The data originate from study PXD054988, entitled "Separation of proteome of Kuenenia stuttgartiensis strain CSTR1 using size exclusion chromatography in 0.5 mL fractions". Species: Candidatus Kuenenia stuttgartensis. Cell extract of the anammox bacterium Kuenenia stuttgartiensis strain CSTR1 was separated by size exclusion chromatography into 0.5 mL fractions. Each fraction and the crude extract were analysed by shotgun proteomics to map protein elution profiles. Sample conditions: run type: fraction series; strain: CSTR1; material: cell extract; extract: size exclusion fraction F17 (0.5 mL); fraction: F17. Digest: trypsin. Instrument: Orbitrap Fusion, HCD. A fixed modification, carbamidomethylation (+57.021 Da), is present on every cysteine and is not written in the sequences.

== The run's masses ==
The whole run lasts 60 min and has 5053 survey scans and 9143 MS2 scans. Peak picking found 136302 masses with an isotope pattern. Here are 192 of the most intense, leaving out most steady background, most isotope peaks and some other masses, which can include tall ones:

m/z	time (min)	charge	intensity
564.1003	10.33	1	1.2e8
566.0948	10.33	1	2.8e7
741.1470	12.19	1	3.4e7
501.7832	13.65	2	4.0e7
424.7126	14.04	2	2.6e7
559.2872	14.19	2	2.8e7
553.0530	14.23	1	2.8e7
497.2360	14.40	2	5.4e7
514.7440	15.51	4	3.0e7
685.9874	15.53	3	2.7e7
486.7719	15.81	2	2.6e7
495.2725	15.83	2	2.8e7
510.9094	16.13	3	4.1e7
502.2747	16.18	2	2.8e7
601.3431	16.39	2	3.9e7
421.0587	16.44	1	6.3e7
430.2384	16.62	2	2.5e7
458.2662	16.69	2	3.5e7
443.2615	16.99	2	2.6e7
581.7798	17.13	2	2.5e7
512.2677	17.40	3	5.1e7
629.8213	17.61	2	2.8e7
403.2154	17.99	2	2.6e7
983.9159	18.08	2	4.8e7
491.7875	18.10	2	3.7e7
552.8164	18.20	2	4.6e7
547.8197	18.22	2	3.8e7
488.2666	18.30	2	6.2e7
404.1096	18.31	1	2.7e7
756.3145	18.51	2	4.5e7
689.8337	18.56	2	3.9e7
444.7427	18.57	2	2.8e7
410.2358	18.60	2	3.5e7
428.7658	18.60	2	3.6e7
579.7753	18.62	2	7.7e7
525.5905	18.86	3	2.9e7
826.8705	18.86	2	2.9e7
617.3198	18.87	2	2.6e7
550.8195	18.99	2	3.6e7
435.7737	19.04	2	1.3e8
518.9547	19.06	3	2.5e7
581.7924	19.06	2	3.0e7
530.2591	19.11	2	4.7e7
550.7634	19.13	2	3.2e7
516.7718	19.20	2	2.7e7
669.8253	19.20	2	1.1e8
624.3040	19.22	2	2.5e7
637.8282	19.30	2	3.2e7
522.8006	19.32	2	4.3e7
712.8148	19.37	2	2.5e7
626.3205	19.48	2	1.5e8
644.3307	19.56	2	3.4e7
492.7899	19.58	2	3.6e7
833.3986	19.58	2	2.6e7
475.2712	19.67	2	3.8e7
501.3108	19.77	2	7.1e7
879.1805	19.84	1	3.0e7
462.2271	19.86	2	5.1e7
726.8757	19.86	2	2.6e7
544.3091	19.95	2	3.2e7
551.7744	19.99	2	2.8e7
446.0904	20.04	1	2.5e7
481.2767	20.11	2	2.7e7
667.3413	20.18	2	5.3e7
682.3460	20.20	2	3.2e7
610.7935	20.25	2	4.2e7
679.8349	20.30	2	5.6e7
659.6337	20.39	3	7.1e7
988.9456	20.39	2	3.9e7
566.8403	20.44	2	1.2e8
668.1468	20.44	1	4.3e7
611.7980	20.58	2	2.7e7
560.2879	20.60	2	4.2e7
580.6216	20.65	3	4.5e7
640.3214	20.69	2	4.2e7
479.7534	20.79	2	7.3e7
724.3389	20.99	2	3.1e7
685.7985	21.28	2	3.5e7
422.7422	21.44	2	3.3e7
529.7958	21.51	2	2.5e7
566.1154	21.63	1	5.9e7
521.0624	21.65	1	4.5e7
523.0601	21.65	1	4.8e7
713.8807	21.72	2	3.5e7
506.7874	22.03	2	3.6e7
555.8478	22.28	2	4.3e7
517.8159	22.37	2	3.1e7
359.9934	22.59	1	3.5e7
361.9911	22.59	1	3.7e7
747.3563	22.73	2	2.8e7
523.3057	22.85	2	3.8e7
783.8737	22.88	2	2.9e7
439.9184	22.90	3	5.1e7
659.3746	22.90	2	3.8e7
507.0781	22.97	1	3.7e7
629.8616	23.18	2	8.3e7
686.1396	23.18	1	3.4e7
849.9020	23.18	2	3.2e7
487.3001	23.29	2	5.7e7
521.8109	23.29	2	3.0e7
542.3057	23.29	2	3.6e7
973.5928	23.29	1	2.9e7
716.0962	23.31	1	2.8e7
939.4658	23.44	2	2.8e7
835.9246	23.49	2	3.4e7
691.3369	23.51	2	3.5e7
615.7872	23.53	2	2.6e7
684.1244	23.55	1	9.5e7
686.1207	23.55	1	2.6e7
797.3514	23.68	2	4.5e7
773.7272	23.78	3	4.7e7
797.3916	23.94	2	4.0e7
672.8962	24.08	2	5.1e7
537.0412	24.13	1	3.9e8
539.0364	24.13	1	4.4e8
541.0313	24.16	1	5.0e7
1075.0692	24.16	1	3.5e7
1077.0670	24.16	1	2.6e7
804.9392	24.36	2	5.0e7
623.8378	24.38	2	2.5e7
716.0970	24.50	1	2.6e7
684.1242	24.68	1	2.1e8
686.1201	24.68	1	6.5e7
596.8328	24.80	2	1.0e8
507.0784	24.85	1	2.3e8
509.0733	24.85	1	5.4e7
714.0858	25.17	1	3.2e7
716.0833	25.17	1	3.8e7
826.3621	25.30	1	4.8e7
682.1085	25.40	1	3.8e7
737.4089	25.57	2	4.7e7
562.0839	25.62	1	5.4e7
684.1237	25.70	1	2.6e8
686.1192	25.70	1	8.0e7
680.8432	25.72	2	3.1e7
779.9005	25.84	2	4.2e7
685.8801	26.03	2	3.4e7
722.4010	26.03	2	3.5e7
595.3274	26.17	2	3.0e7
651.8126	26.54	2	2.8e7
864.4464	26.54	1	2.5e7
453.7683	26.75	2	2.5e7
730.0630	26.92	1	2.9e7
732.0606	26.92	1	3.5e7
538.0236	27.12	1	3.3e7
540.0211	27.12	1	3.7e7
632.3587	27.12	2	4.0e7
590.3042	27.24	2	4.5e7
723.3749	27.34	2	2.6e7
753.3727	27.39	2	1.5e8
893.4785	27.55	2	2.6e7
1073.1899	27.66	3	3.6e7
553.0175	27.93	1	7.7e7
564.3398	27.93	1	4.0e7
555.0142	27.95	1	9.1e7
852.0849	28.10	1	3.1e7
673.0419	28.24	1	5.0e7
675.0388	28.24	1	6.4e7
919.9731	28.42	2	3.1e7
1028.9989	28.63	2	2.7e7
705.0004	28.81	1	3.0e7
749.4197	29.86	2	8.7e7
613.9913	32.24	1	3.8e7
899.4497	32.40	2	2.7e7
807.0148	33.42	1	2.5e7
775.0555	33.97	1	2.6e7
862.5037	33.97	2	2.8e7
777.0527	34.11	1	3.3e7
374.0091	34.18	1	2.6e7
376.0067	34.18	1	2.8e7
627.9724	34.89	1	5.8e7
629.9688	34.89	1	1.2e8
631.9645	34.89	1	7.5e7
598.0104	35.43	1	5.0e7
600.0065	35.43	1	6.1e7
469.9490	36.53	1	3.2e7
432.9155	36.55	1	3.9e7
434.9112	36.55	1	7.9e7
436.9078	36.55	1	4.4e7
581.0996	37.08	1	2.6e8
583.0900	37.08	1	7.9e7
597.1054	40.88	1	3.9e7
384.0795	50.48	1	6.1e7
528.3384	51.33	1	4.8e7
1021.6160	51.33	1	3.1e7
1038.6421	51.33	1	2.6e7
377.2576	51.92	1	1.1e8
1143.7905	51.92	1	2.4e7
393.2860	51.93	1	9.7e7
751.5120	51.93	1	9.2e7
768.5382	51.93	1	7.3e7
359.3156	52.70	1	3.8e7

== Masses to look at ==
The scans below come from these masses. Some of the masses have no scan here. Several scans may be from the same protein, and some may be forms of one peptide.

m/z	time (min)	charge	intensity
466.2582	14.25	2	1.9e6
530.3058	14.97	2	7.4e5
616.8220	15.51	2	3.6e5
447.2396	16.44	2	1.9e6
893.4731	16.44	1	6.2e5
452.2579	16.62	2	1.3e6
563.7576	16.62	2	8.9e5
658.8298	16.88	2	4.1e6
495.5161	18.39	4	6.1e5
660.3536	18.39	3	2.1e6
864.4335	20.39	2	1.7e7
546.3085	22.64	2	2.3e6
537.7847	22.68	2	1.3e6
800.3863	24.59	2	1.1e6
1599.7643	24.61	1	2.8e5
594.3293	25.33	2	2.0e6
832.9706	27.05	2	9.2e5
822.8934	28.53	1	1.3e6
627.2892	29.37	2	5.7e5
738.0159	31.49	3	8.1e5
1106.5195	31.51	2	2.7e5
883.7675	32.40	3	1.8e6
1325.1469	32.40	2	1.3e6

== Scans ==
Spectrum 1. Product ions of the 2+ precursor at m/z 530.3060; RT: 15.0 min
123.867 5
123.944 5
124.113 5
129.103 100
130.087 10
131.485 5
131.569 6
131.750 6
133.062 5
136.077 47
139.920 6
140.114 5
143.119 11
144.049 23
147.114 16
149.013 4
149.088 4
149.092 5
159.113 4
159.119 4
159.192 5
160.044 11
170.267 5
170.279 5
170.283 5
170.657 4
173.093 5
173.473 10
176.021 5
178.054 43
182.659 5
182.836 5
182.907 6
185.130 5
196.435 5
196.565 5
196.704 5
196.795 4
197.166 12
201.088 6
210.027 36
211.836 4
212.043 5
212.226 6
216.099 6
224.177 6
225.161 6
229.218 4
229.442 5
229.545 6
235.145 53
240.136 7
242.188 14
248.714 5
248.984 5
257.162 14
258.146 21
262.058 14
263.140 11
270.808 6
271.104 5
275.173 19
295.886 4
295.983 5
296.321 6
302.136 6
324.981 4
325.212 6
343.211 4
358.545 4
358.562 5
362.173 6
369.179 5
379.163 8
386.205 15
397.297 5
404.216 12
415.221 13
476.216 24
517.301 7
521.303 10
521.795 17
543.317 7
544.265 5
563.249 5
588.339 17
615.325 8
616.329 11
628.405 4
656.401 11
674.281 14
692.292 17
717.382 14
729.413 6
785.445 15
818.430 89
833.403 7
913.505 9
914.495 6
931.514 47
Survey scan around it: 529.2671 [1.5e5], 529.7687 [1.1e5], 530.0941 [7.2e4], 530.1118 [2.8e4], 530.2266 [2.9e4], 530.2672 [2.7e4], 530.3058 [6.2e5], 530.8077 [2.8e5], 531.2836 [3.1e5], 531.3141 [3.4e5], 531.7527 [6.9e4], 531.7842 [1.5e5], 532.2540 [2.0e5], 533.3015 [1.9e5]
Annotated peaks:
m/z 147.11: y1
m/z 275.17: y2
m/z 404.22: y3
m/z 517.30: y4
m/z 588.34: y5
m/z 717.38: y6
m/z 818.43: y7
m/z 931.51: y8
m/z 242.19: b2
m/z 543.32: b5
m/z 656.40: b6
m/z 785.45: b7
m/z 913.51: b8
m/z 129.10: y1-H2O
m/z 130.09: y1-NH3
m/z 257.16: y2-H2O
m/z 258.15: y2-NH3
m/z 386.21: y3-H2O
m/z 914.50: y8-NH3
m/z 224.18: b2-H2O
m/z 225.16: b2-NH3
m/z 628.41: a6
m/z 521.30: prec-H2O^2
m/z 521.80: prec-NH3^2
m/z 302.14: internal TEA
m/z 415.22: internal LTEA
Suggested sequence: KLTEAIEQK (0.99)

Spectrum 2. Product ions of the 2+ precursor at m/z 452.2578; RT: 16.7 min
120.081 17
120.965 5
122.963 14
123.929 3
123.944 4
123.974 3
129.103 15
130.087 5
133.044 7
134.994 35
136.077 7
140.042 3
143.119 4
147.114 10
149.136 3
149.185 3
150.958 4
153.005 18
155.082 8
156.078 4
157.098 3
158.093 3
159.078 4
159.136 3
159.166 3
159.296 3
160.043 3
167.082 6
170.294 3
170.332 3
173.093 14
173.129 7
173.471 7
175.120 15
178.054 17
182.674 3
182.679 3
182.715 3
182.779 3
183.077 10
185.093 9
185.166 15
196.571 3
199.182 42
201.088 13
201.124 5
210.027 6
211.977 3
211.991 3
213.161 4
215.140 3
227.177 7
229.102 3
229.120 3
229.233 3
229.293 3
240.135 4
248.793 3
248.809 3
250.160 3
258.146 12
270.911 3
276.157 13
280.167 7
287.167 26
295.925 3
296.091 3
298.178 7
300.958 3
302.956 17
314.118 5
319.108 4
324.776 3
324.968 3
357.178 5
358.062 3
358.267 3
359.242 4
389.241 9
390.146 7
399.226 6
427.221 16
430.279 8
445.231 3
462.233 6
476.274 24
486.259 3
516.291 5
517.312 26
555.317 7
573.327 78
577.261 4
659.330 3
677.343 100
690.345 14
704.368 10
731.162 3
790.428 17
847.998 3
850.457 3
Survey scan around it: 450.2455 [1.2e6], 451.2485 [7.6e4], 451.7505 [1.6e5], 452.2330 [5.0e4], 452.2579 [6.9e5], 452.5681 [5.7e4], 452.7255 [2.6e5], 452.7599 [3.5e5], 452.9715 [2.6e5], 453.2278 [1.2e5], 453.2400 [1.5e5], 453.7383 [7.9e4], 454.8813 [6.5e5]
Annotated peaks:
m/z 175.12: y1
m/z 359.24: y3
m/z 430.28: y4
m/z 517.31: y5
m/z 677.34: y6
m/z 790.43: y7
m/z 227.18: b2
m/z 158.09: y1-NH3
m/z 659.33: y6-H2O
m/z 199.18: a2
m/z 319.11: internal CSA
m/z 390.15: internal CSAA
m/z 133.04: immonium C(cam)
Suggested sequence: IICSAAIR (0.99)

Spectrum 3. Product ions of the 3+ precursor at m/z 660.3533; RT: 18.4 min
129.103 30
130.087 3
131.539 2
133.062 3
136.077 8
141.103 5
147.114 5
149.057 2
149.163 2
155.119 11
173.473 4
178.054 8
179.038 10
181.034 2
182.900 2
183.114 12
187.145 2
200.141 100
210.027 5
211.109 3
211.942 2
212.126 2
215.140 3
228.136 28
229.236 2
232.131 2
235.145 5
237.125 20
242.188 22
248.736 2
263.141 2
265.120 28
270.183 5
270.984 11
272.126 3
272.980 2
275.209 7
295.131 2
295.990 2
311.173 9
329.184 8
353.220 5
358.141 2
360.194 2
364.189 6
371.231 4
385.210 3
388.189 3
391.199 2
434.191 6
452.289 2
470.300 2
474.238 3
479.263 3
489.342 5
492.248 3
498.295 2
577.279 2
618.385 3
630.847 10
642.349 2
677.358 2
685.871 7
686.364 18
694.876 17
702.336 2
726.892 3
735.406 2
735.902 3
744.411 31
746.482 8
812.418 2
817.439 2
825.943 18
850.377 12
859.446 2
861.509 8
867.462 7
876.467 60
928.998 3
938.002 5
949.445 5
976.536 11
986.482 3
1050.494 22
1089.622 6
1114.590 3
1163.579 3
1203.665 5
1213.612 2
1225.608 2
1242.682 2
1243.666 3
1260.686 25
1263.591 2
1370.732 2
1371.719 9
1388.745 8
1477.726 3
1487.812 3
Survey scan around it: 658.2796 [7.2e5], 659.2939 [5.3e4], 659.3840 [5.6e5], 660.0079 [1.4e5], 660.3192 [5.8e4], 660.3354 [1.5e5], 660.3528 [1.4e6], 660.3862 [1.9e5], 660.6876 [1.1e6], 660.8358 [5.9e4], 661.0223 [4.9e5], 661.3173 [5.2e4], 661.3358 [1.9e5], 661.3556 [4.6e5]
Annotated peaks:
m/z 147.11: y1
m/z 275.21: y2
m/z 489.34: y4
m/z 618.39: y5
m/z 746.48: y6
m/z 861.51: y7
m/z 976.54: y8
m/z 1089.62: y9
m/z 1203.67: y10
m/z 1260.69: y11
m/z 630.85: y11^2
m/z 1388.75: y12
m/z 694.88: y12^2
m/z 1487.81: y13
m/z 744.41: y13^2
m/z 825.94: y14^2
m/z 876.47: y15^2
m/z 228.14: b2
m/z 329.18: b3
m/z 492.25: b4
m/z 129.10: y1-H2O
m/z 130.09: y1-NH3
m/z 1242.68: y11-H2O
m/z 1243.67: y11-NH3
m/z 1370.73: y12-H2O
m/z 1371.72: y12-NH3
m/z 685.87: y12-H2O^2
m/z 686.36: y12-NH3^2
m/z 735.41: y13-H2O^2
m/z 735.90: y13-NH3^2
m/z 867.46: y15-H2O^2
m/z 211.11: b2-NH3
m/z 311.17: b3-H2O
m/z 474.24: b4-H2O
m/z 200.14: a2
m/z 187.15: internal IT-CO
m/z 215.14: internal IT
m/z 235.15: internal YV-CO
m/z 237.13: internal TY-CO
m/z 242.19: internal LK
m/z 263.14: internal YV
m/z 265.12: internal TY
m/z 364.19: internal TYV
m/z 391.20: internal YVQ
m/z 136.08: immonium Y
Suggested sequence: NITYVQGNLDDKETLKK (0.99)

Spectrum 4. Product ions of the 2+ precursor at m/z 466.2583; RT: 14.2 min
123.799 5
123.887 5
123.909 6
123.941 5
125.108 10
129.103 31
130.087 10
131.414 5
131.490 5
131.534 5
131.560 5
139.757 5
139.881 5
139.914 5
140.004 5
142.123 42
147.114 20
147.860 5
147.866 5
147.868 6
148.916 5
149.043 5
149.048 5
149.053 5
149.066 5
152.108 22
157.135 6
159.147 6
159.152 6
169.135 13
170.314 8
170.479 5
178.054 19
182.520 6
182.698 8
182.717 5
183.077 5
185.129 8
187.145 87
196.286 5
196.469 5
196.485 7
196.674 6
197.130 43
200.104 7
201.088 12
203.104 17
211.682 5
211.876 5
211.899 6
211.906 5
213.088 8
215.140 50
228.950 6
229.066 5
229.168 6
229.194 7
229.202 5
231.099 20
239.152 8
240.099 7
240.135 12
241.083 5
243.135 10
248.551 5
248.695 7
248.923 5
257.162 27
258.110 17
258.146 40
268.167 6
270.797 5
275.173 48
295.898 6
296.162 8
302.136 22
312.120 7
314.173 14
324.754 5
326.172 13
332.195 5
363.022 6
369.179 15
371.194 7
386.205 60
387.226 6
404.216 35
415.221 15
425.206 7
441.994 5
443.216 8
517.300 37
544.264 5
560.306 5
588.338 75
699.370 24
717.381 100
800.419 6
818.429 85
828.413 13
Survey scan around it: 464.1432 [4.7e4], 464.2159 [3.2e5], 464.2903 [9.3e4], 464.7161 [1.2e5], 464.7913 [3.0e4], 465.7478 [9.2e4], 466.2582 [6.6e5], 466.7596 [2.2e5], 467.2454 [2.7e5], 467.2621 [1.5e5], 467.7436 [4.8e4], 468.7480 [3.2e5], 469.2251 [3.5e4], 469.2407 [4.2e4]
Relative to scan 1, this peptide measures about 128.10 Da lighter. Recurring here: that scan's y1, y2, y3, y4, y5, y6 and y7. Shifted by that mass: that scan's b5 to 415.22 (b4 here).
Annotated peaks:
m/z 147.11: y1
m/z 275.17: y2
m/z 404.22: y3
m/z 517.30: y4
m/z 588.34: y5
m/z 717.38: y6
m/z 818.43: y7
m/z 215.14: b2
m/z 415.22: b4
m/z 129.10: y1-H2O
m/z 130.09: y1-NH3
m/z 257.16: y2-H2O
m/z 258.15: y2-NH3
m/z 386.21: y3-H2O
m/z 699.37: y6-H2O
m/z 800.42: y7-H2O
m/z 197.13: b2-H2O
m/z 326.17: b3-H2O
m/z 187.15: a2
m/z 387.23: a4
m/z 157.14: internal AI-CO
m/z 183.08: internal EA-H2O
m/z 185.13: internal AI
m/z 201.09: internal EA
m/z 203.10: internal TE-CO
m/z 213.09: internal TE-H2O
m/z 231.10: internal TE
m/z 240.10: internal EQ-H2O
m/z 243.14: internal IE
m/z 258.11: internal EQ
m/z 296.16: internal EAI-H2O
m/z 302.14: internal TEA
m/z 314.17: internal EAI
m/z 371.19: internal IEQ
m/z 443.22: internal EAIE
Suggested sequence: LTEAIEQK (0.99)

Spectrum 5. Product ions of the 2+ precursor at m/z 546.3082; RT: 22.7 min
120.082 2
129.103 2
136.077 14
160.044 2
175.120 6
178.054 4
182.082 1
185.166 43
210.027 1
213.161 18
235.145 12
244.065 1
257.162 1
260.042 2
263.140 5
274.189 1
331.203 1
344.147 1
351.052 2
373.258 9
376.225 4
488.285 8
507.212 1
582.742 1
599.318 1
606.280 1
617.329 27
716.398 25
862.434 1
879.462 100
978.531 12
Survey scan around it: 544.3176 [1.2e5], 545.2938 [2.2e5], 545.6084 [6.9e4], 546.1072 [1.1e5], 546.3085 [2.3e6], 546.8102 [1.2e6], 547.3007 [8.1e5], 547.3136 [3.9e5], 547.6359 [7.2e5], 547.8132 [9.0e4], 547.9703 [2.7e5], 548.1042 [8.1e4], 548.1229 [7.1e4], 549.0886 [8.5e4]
Annotated peaks:
m/z 175.12: y1
m/z 274.19: y2
m/z 373.26: y3
m/z 488.29: y4
m/z 617.33: y5
m/z 716.40: y6
m/z 879.46: y7
m/z 978.53: y8
m/z 213.16: b2
m/z 376.23: b3
m/z 257.16: y2-NH3
m/z 599.32: y5-H2O
m/z 862.43: y7-NH3
m/z 185.17: a2
m/z 235.15: internal VY-CO
m/z 263.14: internal VY
m/z 344.15: internal VED
m/z 507.21: internal YVED
m/z 136.08: immonium Y
Suggested sequence: IVYVEDVVR (0.99)

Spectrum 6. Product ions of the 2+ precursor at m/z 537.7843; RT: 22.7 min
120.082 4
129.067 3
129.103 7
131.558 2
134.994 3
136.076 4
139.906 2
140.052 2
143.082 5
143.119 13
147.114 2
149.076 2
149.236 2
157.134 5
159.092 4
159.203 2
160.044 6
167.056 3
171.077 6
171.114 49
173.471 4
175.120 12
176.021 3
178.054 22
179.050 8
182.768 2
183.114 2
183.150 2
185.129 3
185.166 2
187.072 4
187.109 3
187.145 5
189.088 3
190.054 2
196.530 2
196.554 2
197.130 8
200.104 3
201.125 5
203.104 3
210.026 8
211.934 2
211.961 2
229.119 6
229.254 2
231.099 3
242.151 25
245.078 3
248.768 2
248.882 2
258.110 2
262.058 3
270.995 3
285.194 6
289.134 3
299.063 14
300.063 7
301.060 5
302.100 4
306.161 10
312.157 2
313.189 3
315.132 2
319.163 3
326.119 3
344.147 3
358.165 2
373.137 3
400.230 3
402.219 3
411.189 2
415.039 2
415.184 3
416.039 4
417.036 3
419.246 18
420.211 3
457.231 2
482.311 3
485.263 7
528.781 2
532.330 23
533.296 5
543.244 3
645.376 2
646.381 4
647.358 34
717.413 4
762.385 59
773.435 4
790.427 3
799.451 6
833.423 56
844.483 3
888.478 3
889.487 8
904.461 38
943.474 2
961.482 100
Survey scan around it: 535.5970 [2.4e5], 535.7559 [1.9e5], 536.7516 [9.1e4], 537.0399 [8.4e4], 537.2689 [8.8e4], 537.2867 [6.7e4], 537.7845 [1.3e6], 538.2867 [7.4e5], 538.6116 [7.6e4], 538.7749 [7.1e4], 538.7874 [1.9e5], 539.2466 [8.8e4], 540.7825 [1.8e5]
Annotated peaks:
m/z 175.12: y1
m/z 306.16: y2
m/z 419.25: y3
m/z 532.33: y4
m/z 647.36: y5
m/z 762.39: y6
m/z 833.42: y7
m/z 904.46: y8
m/z 961.48: y9
m/z 171.11: b2
m/z 242.15: b3
m/z 313.19: b4
m/z 543.24: b6
m/z 289.13: y2-NH3
m/z 402.22: y3-NH3
m/z 943.47: y9-H2O
m/z 143.12: a2
m/z 285.19: a4
m/z 528.78: prec-H2O^2
m/z 129.07: internal GA
m/z 143.08: internal AA
m/z 187.07: internal AD
m/z 200.10: internal GAA
m/z 201.13: internal DI-CO
m/z 229.12: internal DI
m/z 258.11: internal AAD
m/z 302.10: internal ADD
m/z 315.13: internal GAAD
m/z 344.15: internal DDI
m/z 373.14: internal AADD
m/z 415.18: internal ADDI
m/z 457.23: internal DDII
Suggested sequence: LGAADDIIMR (0.99)

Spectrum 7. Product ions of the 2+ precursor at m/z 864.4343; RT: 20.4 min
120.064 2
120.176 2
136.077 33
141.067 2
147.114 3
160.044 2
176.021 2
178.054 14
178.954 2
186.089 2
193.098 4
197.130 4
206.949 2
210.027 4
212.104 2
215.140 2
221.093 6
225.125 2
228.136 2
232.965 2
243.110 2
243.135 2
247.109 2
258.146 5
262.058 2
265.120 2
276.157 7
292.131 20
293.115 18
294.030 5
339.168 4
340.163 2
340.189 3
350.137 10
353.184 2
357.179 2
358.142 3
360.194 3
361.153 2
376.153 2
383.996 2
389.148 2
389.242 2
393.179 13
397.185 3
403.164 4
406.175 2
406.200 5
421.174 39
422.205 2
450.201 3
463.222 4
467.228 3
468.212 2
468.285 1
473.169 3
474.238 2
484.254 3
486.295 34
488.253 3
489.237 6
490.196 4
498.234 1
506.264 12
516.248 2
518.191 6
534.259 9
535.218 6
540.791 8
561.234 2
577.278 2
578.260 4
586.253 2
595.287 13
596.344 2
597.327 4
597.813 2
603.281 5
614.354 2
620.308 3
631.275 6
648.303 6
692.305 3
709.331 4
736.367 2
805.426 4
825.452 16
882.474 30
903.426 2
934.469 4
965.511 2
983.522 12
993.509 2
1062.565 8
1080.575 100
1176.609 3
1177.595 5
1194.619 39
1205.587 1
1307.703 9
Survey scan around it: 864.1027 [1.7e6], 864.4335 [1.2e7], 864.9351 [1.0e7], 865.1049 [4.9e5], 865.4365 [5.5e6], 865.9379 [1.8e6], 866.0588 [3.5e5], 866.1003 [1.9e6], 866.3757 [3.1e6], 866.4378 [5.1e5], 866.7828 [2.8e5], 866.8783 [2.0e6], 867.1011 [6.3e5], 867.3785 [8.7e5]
Annotated peaks:
m/z 147.11: y1
m/z 276.16: y2
m/z 389.24: y3
m/z 486.30: y4
m/z 614.35: y5
m/z 825.45: y7
m/z 882.47: y8
m/z 983.52: y9
m/z 1080.58: y10
m/z 540.79: y10^2
m/z 1194.62: y11
m/z 597.81: y11^2
m/z 1307.70: y12
m/z 292.13: b3
m/z 421.17: b4
m/z 534.26: b5
m/z 648.30: b6
m/z 903.43: b9
m/z 258.15: y2-H2O
m/z 468.29: y4-H2O
m/z 596.34: y5-H2O
m/z 597.33: y5-NH3
m/z 965.51: y9-H2O
m/z 1062.57: y10-H2O
m/z 1176.61: y11-H2O
m/z 1177.60: y11-NH3
m/z 403.16: b4-H2O
m/z 516.25: b5-H2O
m/z 631.28: b6-NH3
m/z 393.18: a4
m/z 506.26: a5
m/z 620.31: a6
m/z 193.10: internal GY-CO
m/z 212.10: internal NP
m/z 215.14: internal EI-CO
m/z 221.09: internal GY
m/z 225.13: internal EI-H2O
m/z 228.14: internal IN
m/z 243.11: internal NQ
m/z 243.14: internal EI
m/z 265.12: internal YE-CO
m/z 293.12: internal YE
m/z 339.17: internal EIN-H2O
m/z 340.16: internal PNQ
m/z 340.19: internal PIE
m/z 350.14: internal GYE
m/z 353.18: internal PTGP
m/z 357.18: internal EIN
m/z 397.19: internal GPNQ
m/z 406.20: internal YEI
m/z 463.22: internal GYEI
m/z 467.23: internal PTGPN
m/z 595.29: internal PTGPNQ
m/z 136.08: immonium Y
Suggested sequence: AGYEINPTGPNQPIEK (0.99)

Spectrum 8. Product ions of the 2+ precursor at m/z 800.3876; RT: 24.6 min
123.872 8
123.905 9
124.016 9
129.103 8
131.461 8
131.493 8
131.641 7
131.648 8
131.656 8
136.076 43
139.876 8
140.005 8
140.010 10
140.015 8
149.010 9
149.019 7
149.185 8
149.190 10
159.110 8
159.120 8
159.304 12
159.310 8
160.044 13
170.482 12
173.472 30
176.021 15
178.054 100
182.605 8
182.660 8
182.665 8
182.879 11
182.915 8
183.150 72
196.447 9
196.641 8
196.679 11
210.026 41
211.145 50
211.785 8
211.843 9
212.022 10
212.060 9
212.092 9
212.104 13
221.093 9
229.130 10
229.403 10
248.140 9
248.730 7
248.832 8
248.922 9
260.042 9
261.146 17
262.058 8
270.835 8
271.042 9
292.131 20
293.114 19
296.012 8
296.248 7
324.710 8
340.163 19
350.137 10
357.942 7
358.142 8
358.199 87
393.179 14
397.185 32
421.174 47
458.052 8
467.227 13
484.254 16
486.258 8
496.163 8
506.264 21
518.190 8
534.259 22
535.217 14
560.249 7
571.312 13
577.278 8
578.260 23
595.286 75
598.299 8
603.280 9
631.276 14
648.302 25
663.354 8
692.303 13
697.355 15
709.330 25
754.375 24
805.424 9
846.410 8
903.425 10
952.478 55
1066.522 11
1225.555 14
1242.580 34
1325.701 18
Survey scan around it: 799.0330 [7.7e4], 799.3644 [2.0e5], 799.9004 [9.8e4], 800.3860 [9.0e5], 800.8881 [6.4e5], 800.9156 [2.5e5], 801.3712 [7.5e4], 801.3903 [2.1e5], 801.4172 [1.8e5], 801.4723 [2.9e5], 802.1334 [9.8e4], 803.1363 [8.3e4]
Against scan 7, this peptide measures about 128.09 Da lighter. Recurring here: scan 7's b3, b4, b5, b6 and b9. Moved by the same mass: that scan's y3 to 261.15 (y2 here), y4 to 358.20 (y3 here), y5 to 486.26 (y4 here), y7 to 697.36 (y6 here), y8 to 754.38 (y7 here).
Annotated peaks:
m/z 261.15: y2
m/z 358.20: y3
m/z 486.26: y4
m/z 697.36: y6
m/z 754.38: y7
m/z 952.48: y9
m/z 1066.52: y10
m/z 292.13: b3
m/z 421.17: b4
m/z 534.26: b5
m/z 648.30: b6
m/z 846.41: b8
m/z 903.43: b9
m/z 1242.58: b12
m/z 631.28: b6-NH3
m/z 1225.56: b12-NH3
m/z 393.18: a4
m/z 506.26: a5
m/z 340.16: internal PNQ
m/z 350.14: internal GYE
m/z 397.19: internal GPNQ
m/z 467.23: internal PTGPN
m/z 595.29: internal PTGPNQ
m/z 136.08: immonium Y
Suggested sequence: AGYEINPTGPNQPIE (0.99)

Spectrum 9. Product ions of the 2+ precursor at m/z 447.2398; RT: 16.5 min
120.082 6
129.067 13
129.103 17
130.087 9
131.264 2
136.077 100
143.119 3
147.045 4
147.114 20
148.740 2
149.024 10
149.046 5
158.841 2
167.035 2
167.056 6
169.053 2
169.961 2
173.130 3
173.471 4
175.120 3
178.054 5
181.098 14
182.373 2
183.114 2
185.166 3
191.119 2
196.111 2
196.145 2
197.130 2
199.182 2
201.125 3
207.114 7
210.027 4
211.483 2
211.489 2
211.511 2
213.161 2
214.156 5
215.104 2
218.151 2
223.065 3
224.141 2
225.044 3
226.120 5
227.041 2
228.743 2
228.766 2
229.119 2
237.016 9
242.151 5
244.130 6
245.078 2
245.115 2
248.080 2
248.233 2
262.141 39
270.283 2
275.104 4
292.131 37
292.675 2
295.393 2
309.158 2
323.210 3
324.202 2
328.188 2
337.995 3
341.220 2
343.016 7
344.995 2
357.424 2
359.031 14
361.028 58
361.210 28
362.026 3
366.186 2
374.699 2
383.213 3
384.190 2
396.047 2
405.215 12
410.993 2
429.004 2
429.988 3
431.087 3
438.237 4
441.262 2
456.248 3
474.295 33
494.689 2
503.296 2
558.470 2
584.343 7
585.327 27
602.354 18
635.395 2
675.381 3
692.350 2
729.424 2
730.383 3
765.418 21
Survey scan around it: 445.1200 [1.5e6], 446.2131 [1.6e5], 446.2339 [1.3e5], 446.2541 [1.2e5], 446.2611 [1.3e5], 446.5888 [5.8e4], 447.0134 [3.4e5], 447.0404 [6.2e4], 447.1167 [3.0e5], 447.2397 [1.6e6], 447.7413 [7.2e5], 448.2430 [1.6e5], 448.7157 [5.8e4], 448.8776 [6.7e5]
Annotated peaks:
m/z 147.11: y1
m/z 262.14: y2
m/z 361.21: y3
m/z 474.30: y4
m/z 602.35: y5
m/z 765.42: y6
m/z 383.21: y6^2
m/z 129.07: b2
m/z 292.13: b3
m/z 129.10: y1-H2O
m/z 130.09: y1-NH3
m/z 244.13: y2-H2O
m/z 245.12: y2-NH3
m/z 584.34: y5-H2O
m/z 585.33: y5-NH3
m/z 292.68: y5-H2O^2
m/z 374.70: y6-NH3^2
m/z 438.24: prec-H2O^2
m/z 185.17: internal IV-CO
m/z 213.16: internal IV
m/z 214.16: internal QI-CO
m/z 215.10: internal VD
m/z 242.15: internal QI
m/z 328.19: internal IVD
m/z 341.22: internal QIV
m/z 405.22: internal YQI
m/z 456.25: internal QIVD
m/z 136.08: immonium Y
Suggested sequence: GAYQIVDK (0.99)

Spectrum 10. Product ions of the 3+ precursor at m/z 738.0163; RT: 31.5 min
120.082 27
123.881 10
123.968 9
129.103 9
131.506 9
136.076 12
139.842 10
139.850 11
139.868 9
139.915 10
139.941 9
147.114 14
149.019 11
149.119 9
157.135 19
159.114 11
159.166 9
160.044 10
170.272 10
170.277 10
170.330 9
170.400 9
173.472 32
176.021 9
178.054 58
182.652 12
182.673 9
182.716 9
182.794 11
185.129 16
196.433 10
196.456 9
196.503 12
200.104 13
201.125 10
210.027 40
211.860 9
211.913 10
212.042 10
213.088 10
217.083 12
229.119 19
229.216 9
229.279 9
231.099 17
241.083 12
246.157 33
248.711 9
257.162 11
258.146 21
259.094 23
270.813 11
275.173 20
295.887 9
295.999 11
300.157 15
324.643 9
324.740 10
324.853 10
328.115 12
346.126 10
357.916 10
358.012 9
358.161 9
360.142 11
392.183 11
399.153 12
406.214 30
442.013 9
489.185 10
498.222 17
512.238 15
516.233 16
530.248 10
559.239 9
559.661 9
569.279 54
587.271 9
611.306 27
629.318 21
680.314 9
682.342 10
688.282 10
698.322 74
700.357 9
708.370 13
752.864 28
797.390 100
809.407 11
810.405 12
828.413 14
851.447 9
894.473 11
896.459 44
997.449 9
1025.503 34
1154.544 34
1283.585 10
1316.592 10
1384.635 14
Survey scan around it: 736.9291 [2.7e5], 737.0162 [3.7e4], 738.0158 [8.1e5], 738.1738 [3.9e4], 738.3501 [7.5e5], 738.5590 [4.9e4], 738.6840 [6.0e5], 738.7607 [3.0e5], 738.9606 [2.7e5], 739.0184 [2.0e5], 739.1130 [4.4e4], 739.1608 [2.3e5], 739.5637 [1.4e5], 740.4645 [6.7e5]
Annotated peaks:
m/z 147.11: y1
m/z 275.17: y2
m/z 406.21: y3
m/z 569.28: y4
m/z 698.32: y5
m/z 797.39: y6
m/z 896.46: y7
m/z 1025.50: y8
m/z 1154.54: y9
m/z 1283.59: y10
m/z 1384.64: y11
m/z 185.13: b2
m/z 300.16: b3
m/z 530.25: b5
m/z 629.32: b6
m/z 700.36: b7
m/z 828.41: b8
m/z 1316.59: b12
m/z 129.10: y1-H2O
m/z 257.16: y2-H2O
m/z 258.15: y2-NH3
m/z 680.31: y5-H2O
m/z 512.24: b5-H2O
m/z 611.31: b6-H2O
m/z 682.34: b7-H2O
m/z 810.41: b8-H2O
m/z 157.14: a2
m/z 200.10: internal AQ
m/z 201.13: internal TV
m/z 213.09: internal ET-H2O
m/z 229.12: internal EV
m/z 231.10: internal ET
m/z 241.08: internal EE-H2O
m/z 259.09: internal EE
m/z 328.12: internal DET-H2O
m/z 346.13: internal DET
m/z 358.16: internal EEV
m/z 360.14: internal TEE
m/z 392.18: internal VEY
m/z 489.19: internal TEEE
m/z 136.08: immonium Y
Suggested sequence: IADETVAQTEEEVVEYMQK (0.99)

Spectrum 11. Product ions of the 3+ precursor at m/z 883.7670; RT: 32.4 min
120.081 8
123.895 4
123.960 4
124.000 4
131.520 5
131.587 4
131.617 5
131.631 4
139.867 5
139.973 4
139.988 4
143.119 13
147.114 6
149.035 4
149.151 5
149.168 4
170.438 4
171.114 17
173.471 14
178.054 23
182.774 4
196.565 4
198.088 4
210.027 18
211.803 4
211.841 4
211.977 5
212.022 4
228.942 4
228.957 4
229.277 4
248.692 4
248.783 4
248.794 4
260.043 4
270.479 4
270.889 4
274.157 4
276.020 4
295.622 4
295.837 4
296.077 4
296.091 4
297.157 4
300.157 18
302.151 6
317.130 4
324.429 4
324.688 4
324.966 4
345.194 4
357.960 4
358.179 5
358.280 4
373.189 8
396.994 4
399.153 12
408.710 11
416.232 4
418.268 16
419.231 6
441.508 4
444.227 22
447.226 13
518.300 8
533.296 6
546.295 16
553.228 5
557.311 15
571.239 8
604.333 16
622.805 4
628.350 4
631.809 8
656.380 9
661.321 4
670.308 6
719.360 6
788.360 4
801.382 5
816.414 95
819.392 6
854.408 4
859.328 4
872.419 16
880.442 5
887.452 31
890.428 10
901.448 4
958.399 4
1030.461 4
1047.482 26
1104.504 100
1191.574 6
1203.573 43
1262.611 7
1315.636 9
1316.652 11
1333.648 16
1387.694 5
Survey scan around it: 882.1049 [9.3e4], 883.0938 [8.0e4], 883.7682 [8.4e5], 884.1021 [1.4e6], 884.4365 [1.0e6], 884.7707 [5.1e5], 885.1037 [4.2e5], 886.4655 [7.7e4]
Annotated peaks:
m/z 147.11: y1
m/z 418.27: y4
m/z 533.30: y5
m/z 604.33: y6
m/z 719.36: y7
m/z 816.41: y8
m/z 408.71: y8^2
m/z 887.45: y9
m/z 444.23: y9^2
m/z 1047.48: y10
m/z 1104.50: y11
m/z 1203.57: y12
m/z 1316.65: y13
m/z 1387.69: y14
m/z 880.44: y18^2
m/z 171.11: b2
m/z 300.16: b3
m/z 447.23: b4
m/z 546.30: b5
m/z 661.32: b6
m/z 819.39: b8
m/z 890.43: b9
m/z 1191.57: b12
m/z 1262.61: b13
m/z 1333.65: b14
m/z 1030.46: y10-NH3
m/z 801.38: b8-H2O
m/z 872.42: b9-H2O
m/z 1315.64: b14-H2O
m/z 143.12: a2
m/z 419.23: a4
m/z 518.30: a5
m/z 302.15: internal PGF
m/z 317.13: internal VGC
m/z 373.19: internal APGF
m/z 399.15: internal PDAD
m/z 557.31: internal PGFAAI
m/z 571.24: internal PDADTA
m/z 120.08: immonium F
Suggested sequence: GIEFVDGTAPGFAAIVGCAPDADTAVK (0.99)

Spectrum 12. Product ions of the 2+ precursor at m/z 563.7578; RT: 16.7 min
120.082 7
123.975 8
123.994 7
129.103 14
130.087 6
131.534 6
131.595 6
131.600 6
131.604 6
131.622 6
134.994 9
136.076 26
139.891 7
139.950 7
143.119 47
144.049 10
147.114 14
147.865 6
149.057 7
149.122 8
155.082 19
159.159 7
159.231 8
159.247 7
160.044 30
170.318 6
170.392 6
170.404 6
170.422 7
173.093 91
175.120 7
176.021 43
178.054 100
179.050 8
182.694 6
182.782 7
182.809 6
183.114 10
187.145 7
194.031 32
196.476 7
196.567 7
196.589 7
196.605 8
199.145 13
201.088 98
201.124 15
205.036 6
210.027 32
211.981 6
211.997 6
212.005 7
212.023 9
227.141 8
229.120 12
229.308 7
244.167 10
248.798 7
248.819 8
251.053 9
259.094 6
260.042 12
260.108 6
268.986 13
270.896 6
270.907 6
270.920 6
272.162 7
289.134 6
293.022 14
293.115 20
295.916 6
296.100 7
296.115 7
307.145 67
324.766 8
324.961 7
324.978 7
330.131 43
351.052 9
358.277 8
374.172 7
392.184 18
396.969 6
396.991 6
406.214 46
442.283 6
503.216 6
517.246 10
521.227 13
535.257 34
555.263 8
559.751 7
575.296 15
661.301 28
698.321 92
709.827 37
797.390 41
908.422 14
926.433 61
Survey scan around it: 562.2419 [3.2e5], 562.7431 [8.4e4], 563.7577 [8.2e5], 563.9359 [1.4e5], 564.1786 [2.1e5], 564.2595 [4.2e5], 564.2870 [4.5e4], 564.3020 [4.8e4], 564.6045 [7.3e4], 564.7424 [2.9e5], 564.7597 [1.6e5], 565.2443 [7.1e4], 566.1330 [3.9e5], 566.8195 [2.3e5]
Annotated peaks:
m/z 147.11: y1
m/z 307.15: y2
m/z 406.21: y3
m/z 535.26: y4
m/z 698.32: y5
m/z 797.39: y6
m/z 926.43: y7
m/z 201.09: b2
m/z 330.13: b3
m/z 129.10: y1-H2O
m/z 130.09: y1-NH3
m/z 289.13: y2-H2O
m/z 517.25: y4-H2O
m/z 908.42: y7-H2O
m/z 173.09: a2
m/z 374.17: internal EVY-H2O
m/z 392.18: internal EVY
m/z 521.23: internal EEVY
m/z 136.08: immonium Y
Suggested sequence: AEEVYEVCK (0.99)

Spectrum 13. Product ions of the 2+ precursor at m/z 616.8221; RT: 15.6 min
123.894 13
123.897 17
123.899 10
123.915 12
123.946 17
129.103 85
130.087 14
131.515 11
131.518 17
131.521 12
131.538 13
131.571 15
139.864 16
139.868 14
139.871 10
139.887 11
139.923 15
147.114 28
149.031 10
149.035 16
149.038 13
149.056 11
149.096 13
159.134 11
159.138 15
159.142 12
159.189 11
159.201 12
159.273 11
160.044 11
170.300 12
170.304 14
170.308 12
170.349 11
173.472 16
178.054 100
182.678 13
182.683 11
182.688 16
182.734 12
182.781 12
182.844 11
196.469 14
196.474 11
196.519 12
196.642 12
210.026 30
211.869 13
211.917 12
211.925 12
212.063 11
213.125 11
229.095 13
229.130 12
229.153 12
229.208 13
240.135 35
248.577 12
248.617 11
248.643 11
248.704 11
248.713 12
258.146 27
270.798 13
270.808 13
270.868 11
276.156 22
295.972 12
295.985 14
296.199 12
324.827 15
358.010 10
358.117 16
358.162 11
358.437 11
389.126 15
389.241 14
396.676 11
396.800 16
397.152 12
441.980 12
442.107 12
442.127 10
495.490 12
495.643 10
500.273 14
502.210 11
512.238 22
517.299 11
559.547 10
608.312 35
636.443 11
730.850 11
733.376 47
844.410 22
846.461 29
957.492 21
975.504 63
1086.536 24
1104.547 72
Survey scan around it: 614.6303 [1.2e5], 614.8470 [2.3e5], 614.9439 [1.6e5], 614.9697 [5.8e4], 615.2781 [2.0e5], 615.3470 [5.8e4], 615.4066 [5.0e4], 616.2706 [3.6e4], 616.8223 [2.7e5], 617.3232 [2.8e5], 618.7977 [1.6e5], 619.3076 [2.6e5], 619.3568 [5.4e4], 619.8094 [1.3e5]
Annotated peaks:
m/z 147.11: y1
m/z 276.16: y2
m/z 389.24: y3
m/z 517.30: y4
m/z 733.38: y6
m/z 846.46: y7
m/z 975.50: y8
m/z 1104.55: y9
m/z 258.15: b2
m/z 500.27: b4
m/z 844.41: b7
m/z 957.49: b8
m/z 1086.54: b9
m/z 129.10: y1-H2O
m/z 130.09: y1-NH3
m/z 240.14: b2-H2O
m/z 608.31: prec-NH3^2
Suggested sequence: KEELSEQLEK (0.99)

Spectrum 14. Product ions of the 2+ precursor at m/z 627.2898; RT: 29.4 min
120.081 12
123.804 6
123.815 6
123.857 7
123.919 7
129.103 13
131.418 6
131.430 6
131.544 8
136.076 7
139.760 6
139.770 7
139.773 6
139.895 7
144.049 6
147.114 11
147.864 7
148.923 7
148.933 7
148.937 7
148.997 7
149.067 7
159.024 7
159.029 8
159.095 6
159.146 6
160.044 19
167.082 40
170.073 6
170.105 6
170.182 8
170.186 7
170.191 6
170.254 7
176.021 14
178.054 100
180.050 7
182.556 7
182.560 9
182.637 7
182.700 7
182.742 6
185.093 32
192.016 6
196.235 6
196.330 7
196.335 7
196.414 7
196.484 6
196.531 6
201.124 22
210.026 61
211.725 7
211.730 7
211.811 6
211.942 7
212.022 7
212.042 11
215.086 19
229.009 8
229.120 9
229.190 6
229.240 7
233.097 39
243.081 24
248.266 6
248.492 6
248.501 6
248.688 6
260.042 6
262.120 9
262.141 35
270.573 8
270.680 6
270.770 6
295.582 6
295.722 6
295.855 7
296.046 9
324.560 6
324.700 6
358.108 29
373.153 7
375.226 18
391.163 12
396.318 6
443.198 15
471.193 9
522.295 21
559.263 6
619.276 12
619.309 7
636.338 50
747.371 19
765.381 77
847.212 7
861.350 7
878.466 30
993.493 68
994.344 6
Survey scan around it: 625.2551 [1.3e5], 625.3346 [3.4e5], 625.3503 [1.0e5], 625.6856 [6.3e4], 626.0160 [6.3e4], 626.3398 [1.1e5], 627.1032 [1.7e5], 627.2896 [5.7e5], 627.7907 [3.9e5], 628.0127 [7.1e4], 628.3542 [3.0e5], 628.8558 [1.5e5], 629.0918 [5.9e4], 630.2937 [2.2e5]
Annotated peaks:
m/z 147.11: y1
m/z 262.14: y2
m/z 375.23: y3
m/z 522.30: y4
m/z 636.34: y5
m/z 765.38: y6
m/z 878.47: y7
m/z 993.49: y8
m/z 129.10: y1-H2O
m/z 619.31: y5-NH3
m/z 747.37: y6-H2O
m/z 243.08: b2-H2O
m/z 358.11: b3-H2O
m/z 471.19: b4-H2O
m/z 861.35: b7-H2O
m/z 233.10: a2
m/z 373.15: internal ENF-H2O
m/z 391.16: internal ENF
m/z 120.08: immonium F
Suggested sequence: EMDLENFLDK (0.99)

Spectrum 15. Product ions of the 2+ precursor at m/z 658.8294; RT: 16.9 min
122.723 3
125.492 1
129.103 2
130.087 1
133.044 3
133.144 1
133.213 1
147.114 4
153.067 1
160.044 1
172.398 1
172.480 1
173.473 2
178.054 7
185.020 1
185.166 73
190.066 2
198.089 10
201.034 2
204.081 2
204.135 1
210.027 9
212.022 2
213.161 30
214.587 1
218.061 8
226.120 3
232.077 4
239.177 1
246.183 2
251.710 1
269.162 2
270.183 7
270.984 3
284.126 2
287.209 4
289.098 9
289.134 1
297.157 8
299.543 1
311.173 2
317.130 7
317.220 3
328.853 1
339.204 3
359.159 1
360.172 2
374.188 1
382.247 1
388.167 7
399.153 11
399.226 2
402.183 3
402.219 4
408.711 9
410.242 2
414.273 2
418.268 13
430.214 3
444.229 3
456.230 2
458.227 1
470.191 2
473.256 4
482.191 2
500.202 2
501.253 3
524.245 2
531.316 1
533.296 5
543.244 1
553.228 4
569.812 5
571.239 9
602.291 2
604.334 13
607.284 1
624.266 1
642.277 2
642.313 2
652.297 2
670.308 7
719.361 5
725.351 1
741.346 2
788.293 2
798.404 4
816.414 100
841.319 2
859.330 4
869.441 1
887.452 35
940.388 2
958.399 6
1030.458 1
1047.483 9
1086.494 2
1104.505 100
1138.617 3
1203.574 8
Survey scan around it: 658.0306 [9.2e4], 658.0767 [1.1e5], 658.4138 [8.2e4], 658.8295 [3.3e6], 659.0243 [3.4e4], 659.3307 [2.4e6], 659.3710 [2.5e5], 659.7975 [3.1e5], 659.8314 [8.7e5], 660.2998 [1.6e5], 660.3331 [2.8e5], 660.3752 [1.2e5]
Relative to scan 11, the neutral mass is about 1332.63 Da lighter. The peaks in common include that scan's y7, y8, y8^2, y9, y9^2, y10, y11 and y12.
Annotated peaks:
m/z 147.11: y1
m/z 246.18: y2
m/z 317.22: y3
m/z 418.27: y4
m/z 533.30: y5
m/z 604.33: y6
m/z 719.36: y7
m/z 816.41: y8
m/z 408.71: y8^2
m/z 887.45: y9
m/z 444.23: y9^2
m/z 1047.48: y10
m/z 524.25: y10^2
m/z 1104.51: y11
m/z 1203.57: y12
m/z 602.29: y12^2
m/z 213.16: b2
m/z 270.18: b3
m/z 430.21: b4
m/z 501.25: b5
m/z 129.10: y1-H2O
m/z 130.09: y1-NH3
m/z 798.40: y8-H2O
m/z 869.44: y9-H2O
m/z 1030.46: y10-NH3
m/z 1086.49: y11-H2O
m/z 185.17: a2
m/z 402.22: a4
m/z 473.26: a5
m/z 190.07: internal GC-CO
m/z 204.08: internal CA-CO
m/z 218.06: internal GC
m/z 232.08: internal CA
m/z 284.13: internal APD
m/z 289.10: internal GCA
m/z 317.13: internal VGC
m/z 359.16: internal ADTA
m/z 388.17: internal VGCA
m/z 399.15: internal PDAD
m/z 500.20: internal PDADT
m/z 571.24: internal PDADTA
m/z 133.04: immonium C(cam)
Suggested sequence: IVGCAPDADTAVK (0.99)

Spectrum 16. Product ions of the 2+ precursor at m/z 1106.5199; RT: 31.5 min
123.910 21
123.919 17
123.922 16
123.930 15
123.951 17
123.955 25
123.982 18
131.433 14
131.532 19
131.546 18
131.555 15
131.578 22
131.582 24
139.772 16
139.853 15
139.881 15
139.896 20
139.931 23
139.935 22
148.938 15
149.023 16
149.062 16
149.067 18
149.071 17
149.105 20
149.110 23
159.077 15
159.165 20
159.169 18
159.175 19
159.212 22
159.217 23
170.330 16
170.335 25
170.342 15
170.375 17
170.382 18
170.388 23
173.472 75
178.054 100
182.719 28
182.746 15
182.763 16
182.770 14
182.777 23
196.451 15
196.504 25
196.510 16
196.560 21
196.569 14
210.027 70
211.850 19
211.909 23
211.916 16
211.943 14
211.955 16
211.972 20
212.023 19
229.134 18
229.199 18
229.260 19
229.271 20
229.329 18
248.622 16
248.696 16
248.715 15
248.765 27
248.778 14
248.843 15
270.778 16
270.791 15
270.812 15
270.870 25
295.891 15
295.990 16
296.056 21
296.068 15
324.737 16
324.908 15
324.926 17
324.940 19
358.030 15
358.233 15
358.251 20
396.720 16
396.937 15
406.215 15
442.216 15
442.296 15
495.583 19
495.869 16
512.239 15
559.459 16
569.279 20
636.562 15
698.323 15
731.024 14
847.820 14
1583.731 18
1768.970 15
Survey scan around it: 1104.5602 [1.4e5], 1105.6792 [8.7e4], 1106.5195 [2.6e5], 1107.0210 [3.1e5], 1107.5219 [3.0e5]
The same neutral mass as scan 10, at another charge and at about the same time. Recurring here: scan 10's y3, y4 and y5.
Annotated peaks:
m/z 406.22: y3
m/z 569.28: y4
m/z 698.32: y5
m/z 1583.73: y13
m/z 512.24: b5-H2O
Suggested sequence: IADETVAQTEEEVVEYMQK (0.60)

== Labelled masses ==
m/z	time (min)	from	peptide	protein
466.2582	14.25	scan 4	LTEAIEQK	acsB
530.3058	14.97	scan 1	KLTEAIEQK	acsB
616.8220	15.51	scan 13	KEELSEQLEK	acsB
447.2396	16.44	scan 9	GAYQIVDK	acsB
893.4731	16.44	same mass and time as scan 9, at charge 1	GAYQIVDK	acsB
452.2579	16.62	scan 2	IICSAAIR	acsB
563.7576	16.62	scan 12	AEEVYEVCK	acsB
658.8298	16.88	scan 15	IVGCAPDADTAVK	acsB
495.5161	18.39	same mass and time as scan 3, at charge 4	NITYVQGNLDDKETLKK	spcE
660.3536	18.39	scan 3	NITYVQGNLDDKETLKK	spcE
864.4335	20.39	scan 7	AGYEINPTGPNQPIEK	acsB
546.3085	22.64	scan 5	IVYVEDVVR	spcE
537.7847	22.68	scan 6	LGAADDIIMR	acsB
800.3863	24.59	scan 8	AGYEINPTGPNQPIE	acsB
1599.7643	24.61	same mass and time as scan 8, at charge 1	AGYEINPTGPNQPIE	acsB
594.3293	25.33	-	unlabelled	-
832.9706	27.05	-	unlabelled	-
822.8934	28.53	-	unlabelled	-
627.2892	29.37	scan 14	EMDLENFLDK	acsB
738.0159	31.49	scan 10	IADETVAQTEEEVVEYMQK	acsB
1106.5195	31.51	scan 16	IADETVAQTEEEVVEYMQK (uncertain)	acsB, if the peptide is right
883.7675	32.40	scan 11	GIEFVDGTAPGFAAIVGCAPDADTAVK	acsB
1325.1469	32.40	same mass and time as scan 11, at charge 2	GIEFVDGTAPGFAAIVGCAPDADTAVK	acsB

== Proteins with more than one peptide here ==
- Scans 1, 2, 4, 6, 7, 8, 9, 10, 11, 12, 13, 14 and 15: 13 peptides of CO-methylating acetyl-CoA synthase (acsB, Q1PYY9, Kuenenia stuttgartiensis). These scans cover residues 4-19, 23-31, 100-108, 121-130, 133-159, 537-552, 674-683 and 687-715 of its 727 residues. Scan 16 may belong here too.
- Scans 3 and 5: 2 peptides of Putative dTDP-glucose 4,6-dehydratase (spcE, Q1Q652, Kuenenia stuttgartiensis). These scans cover residues 63-79 and 226-234 of its 316 residues.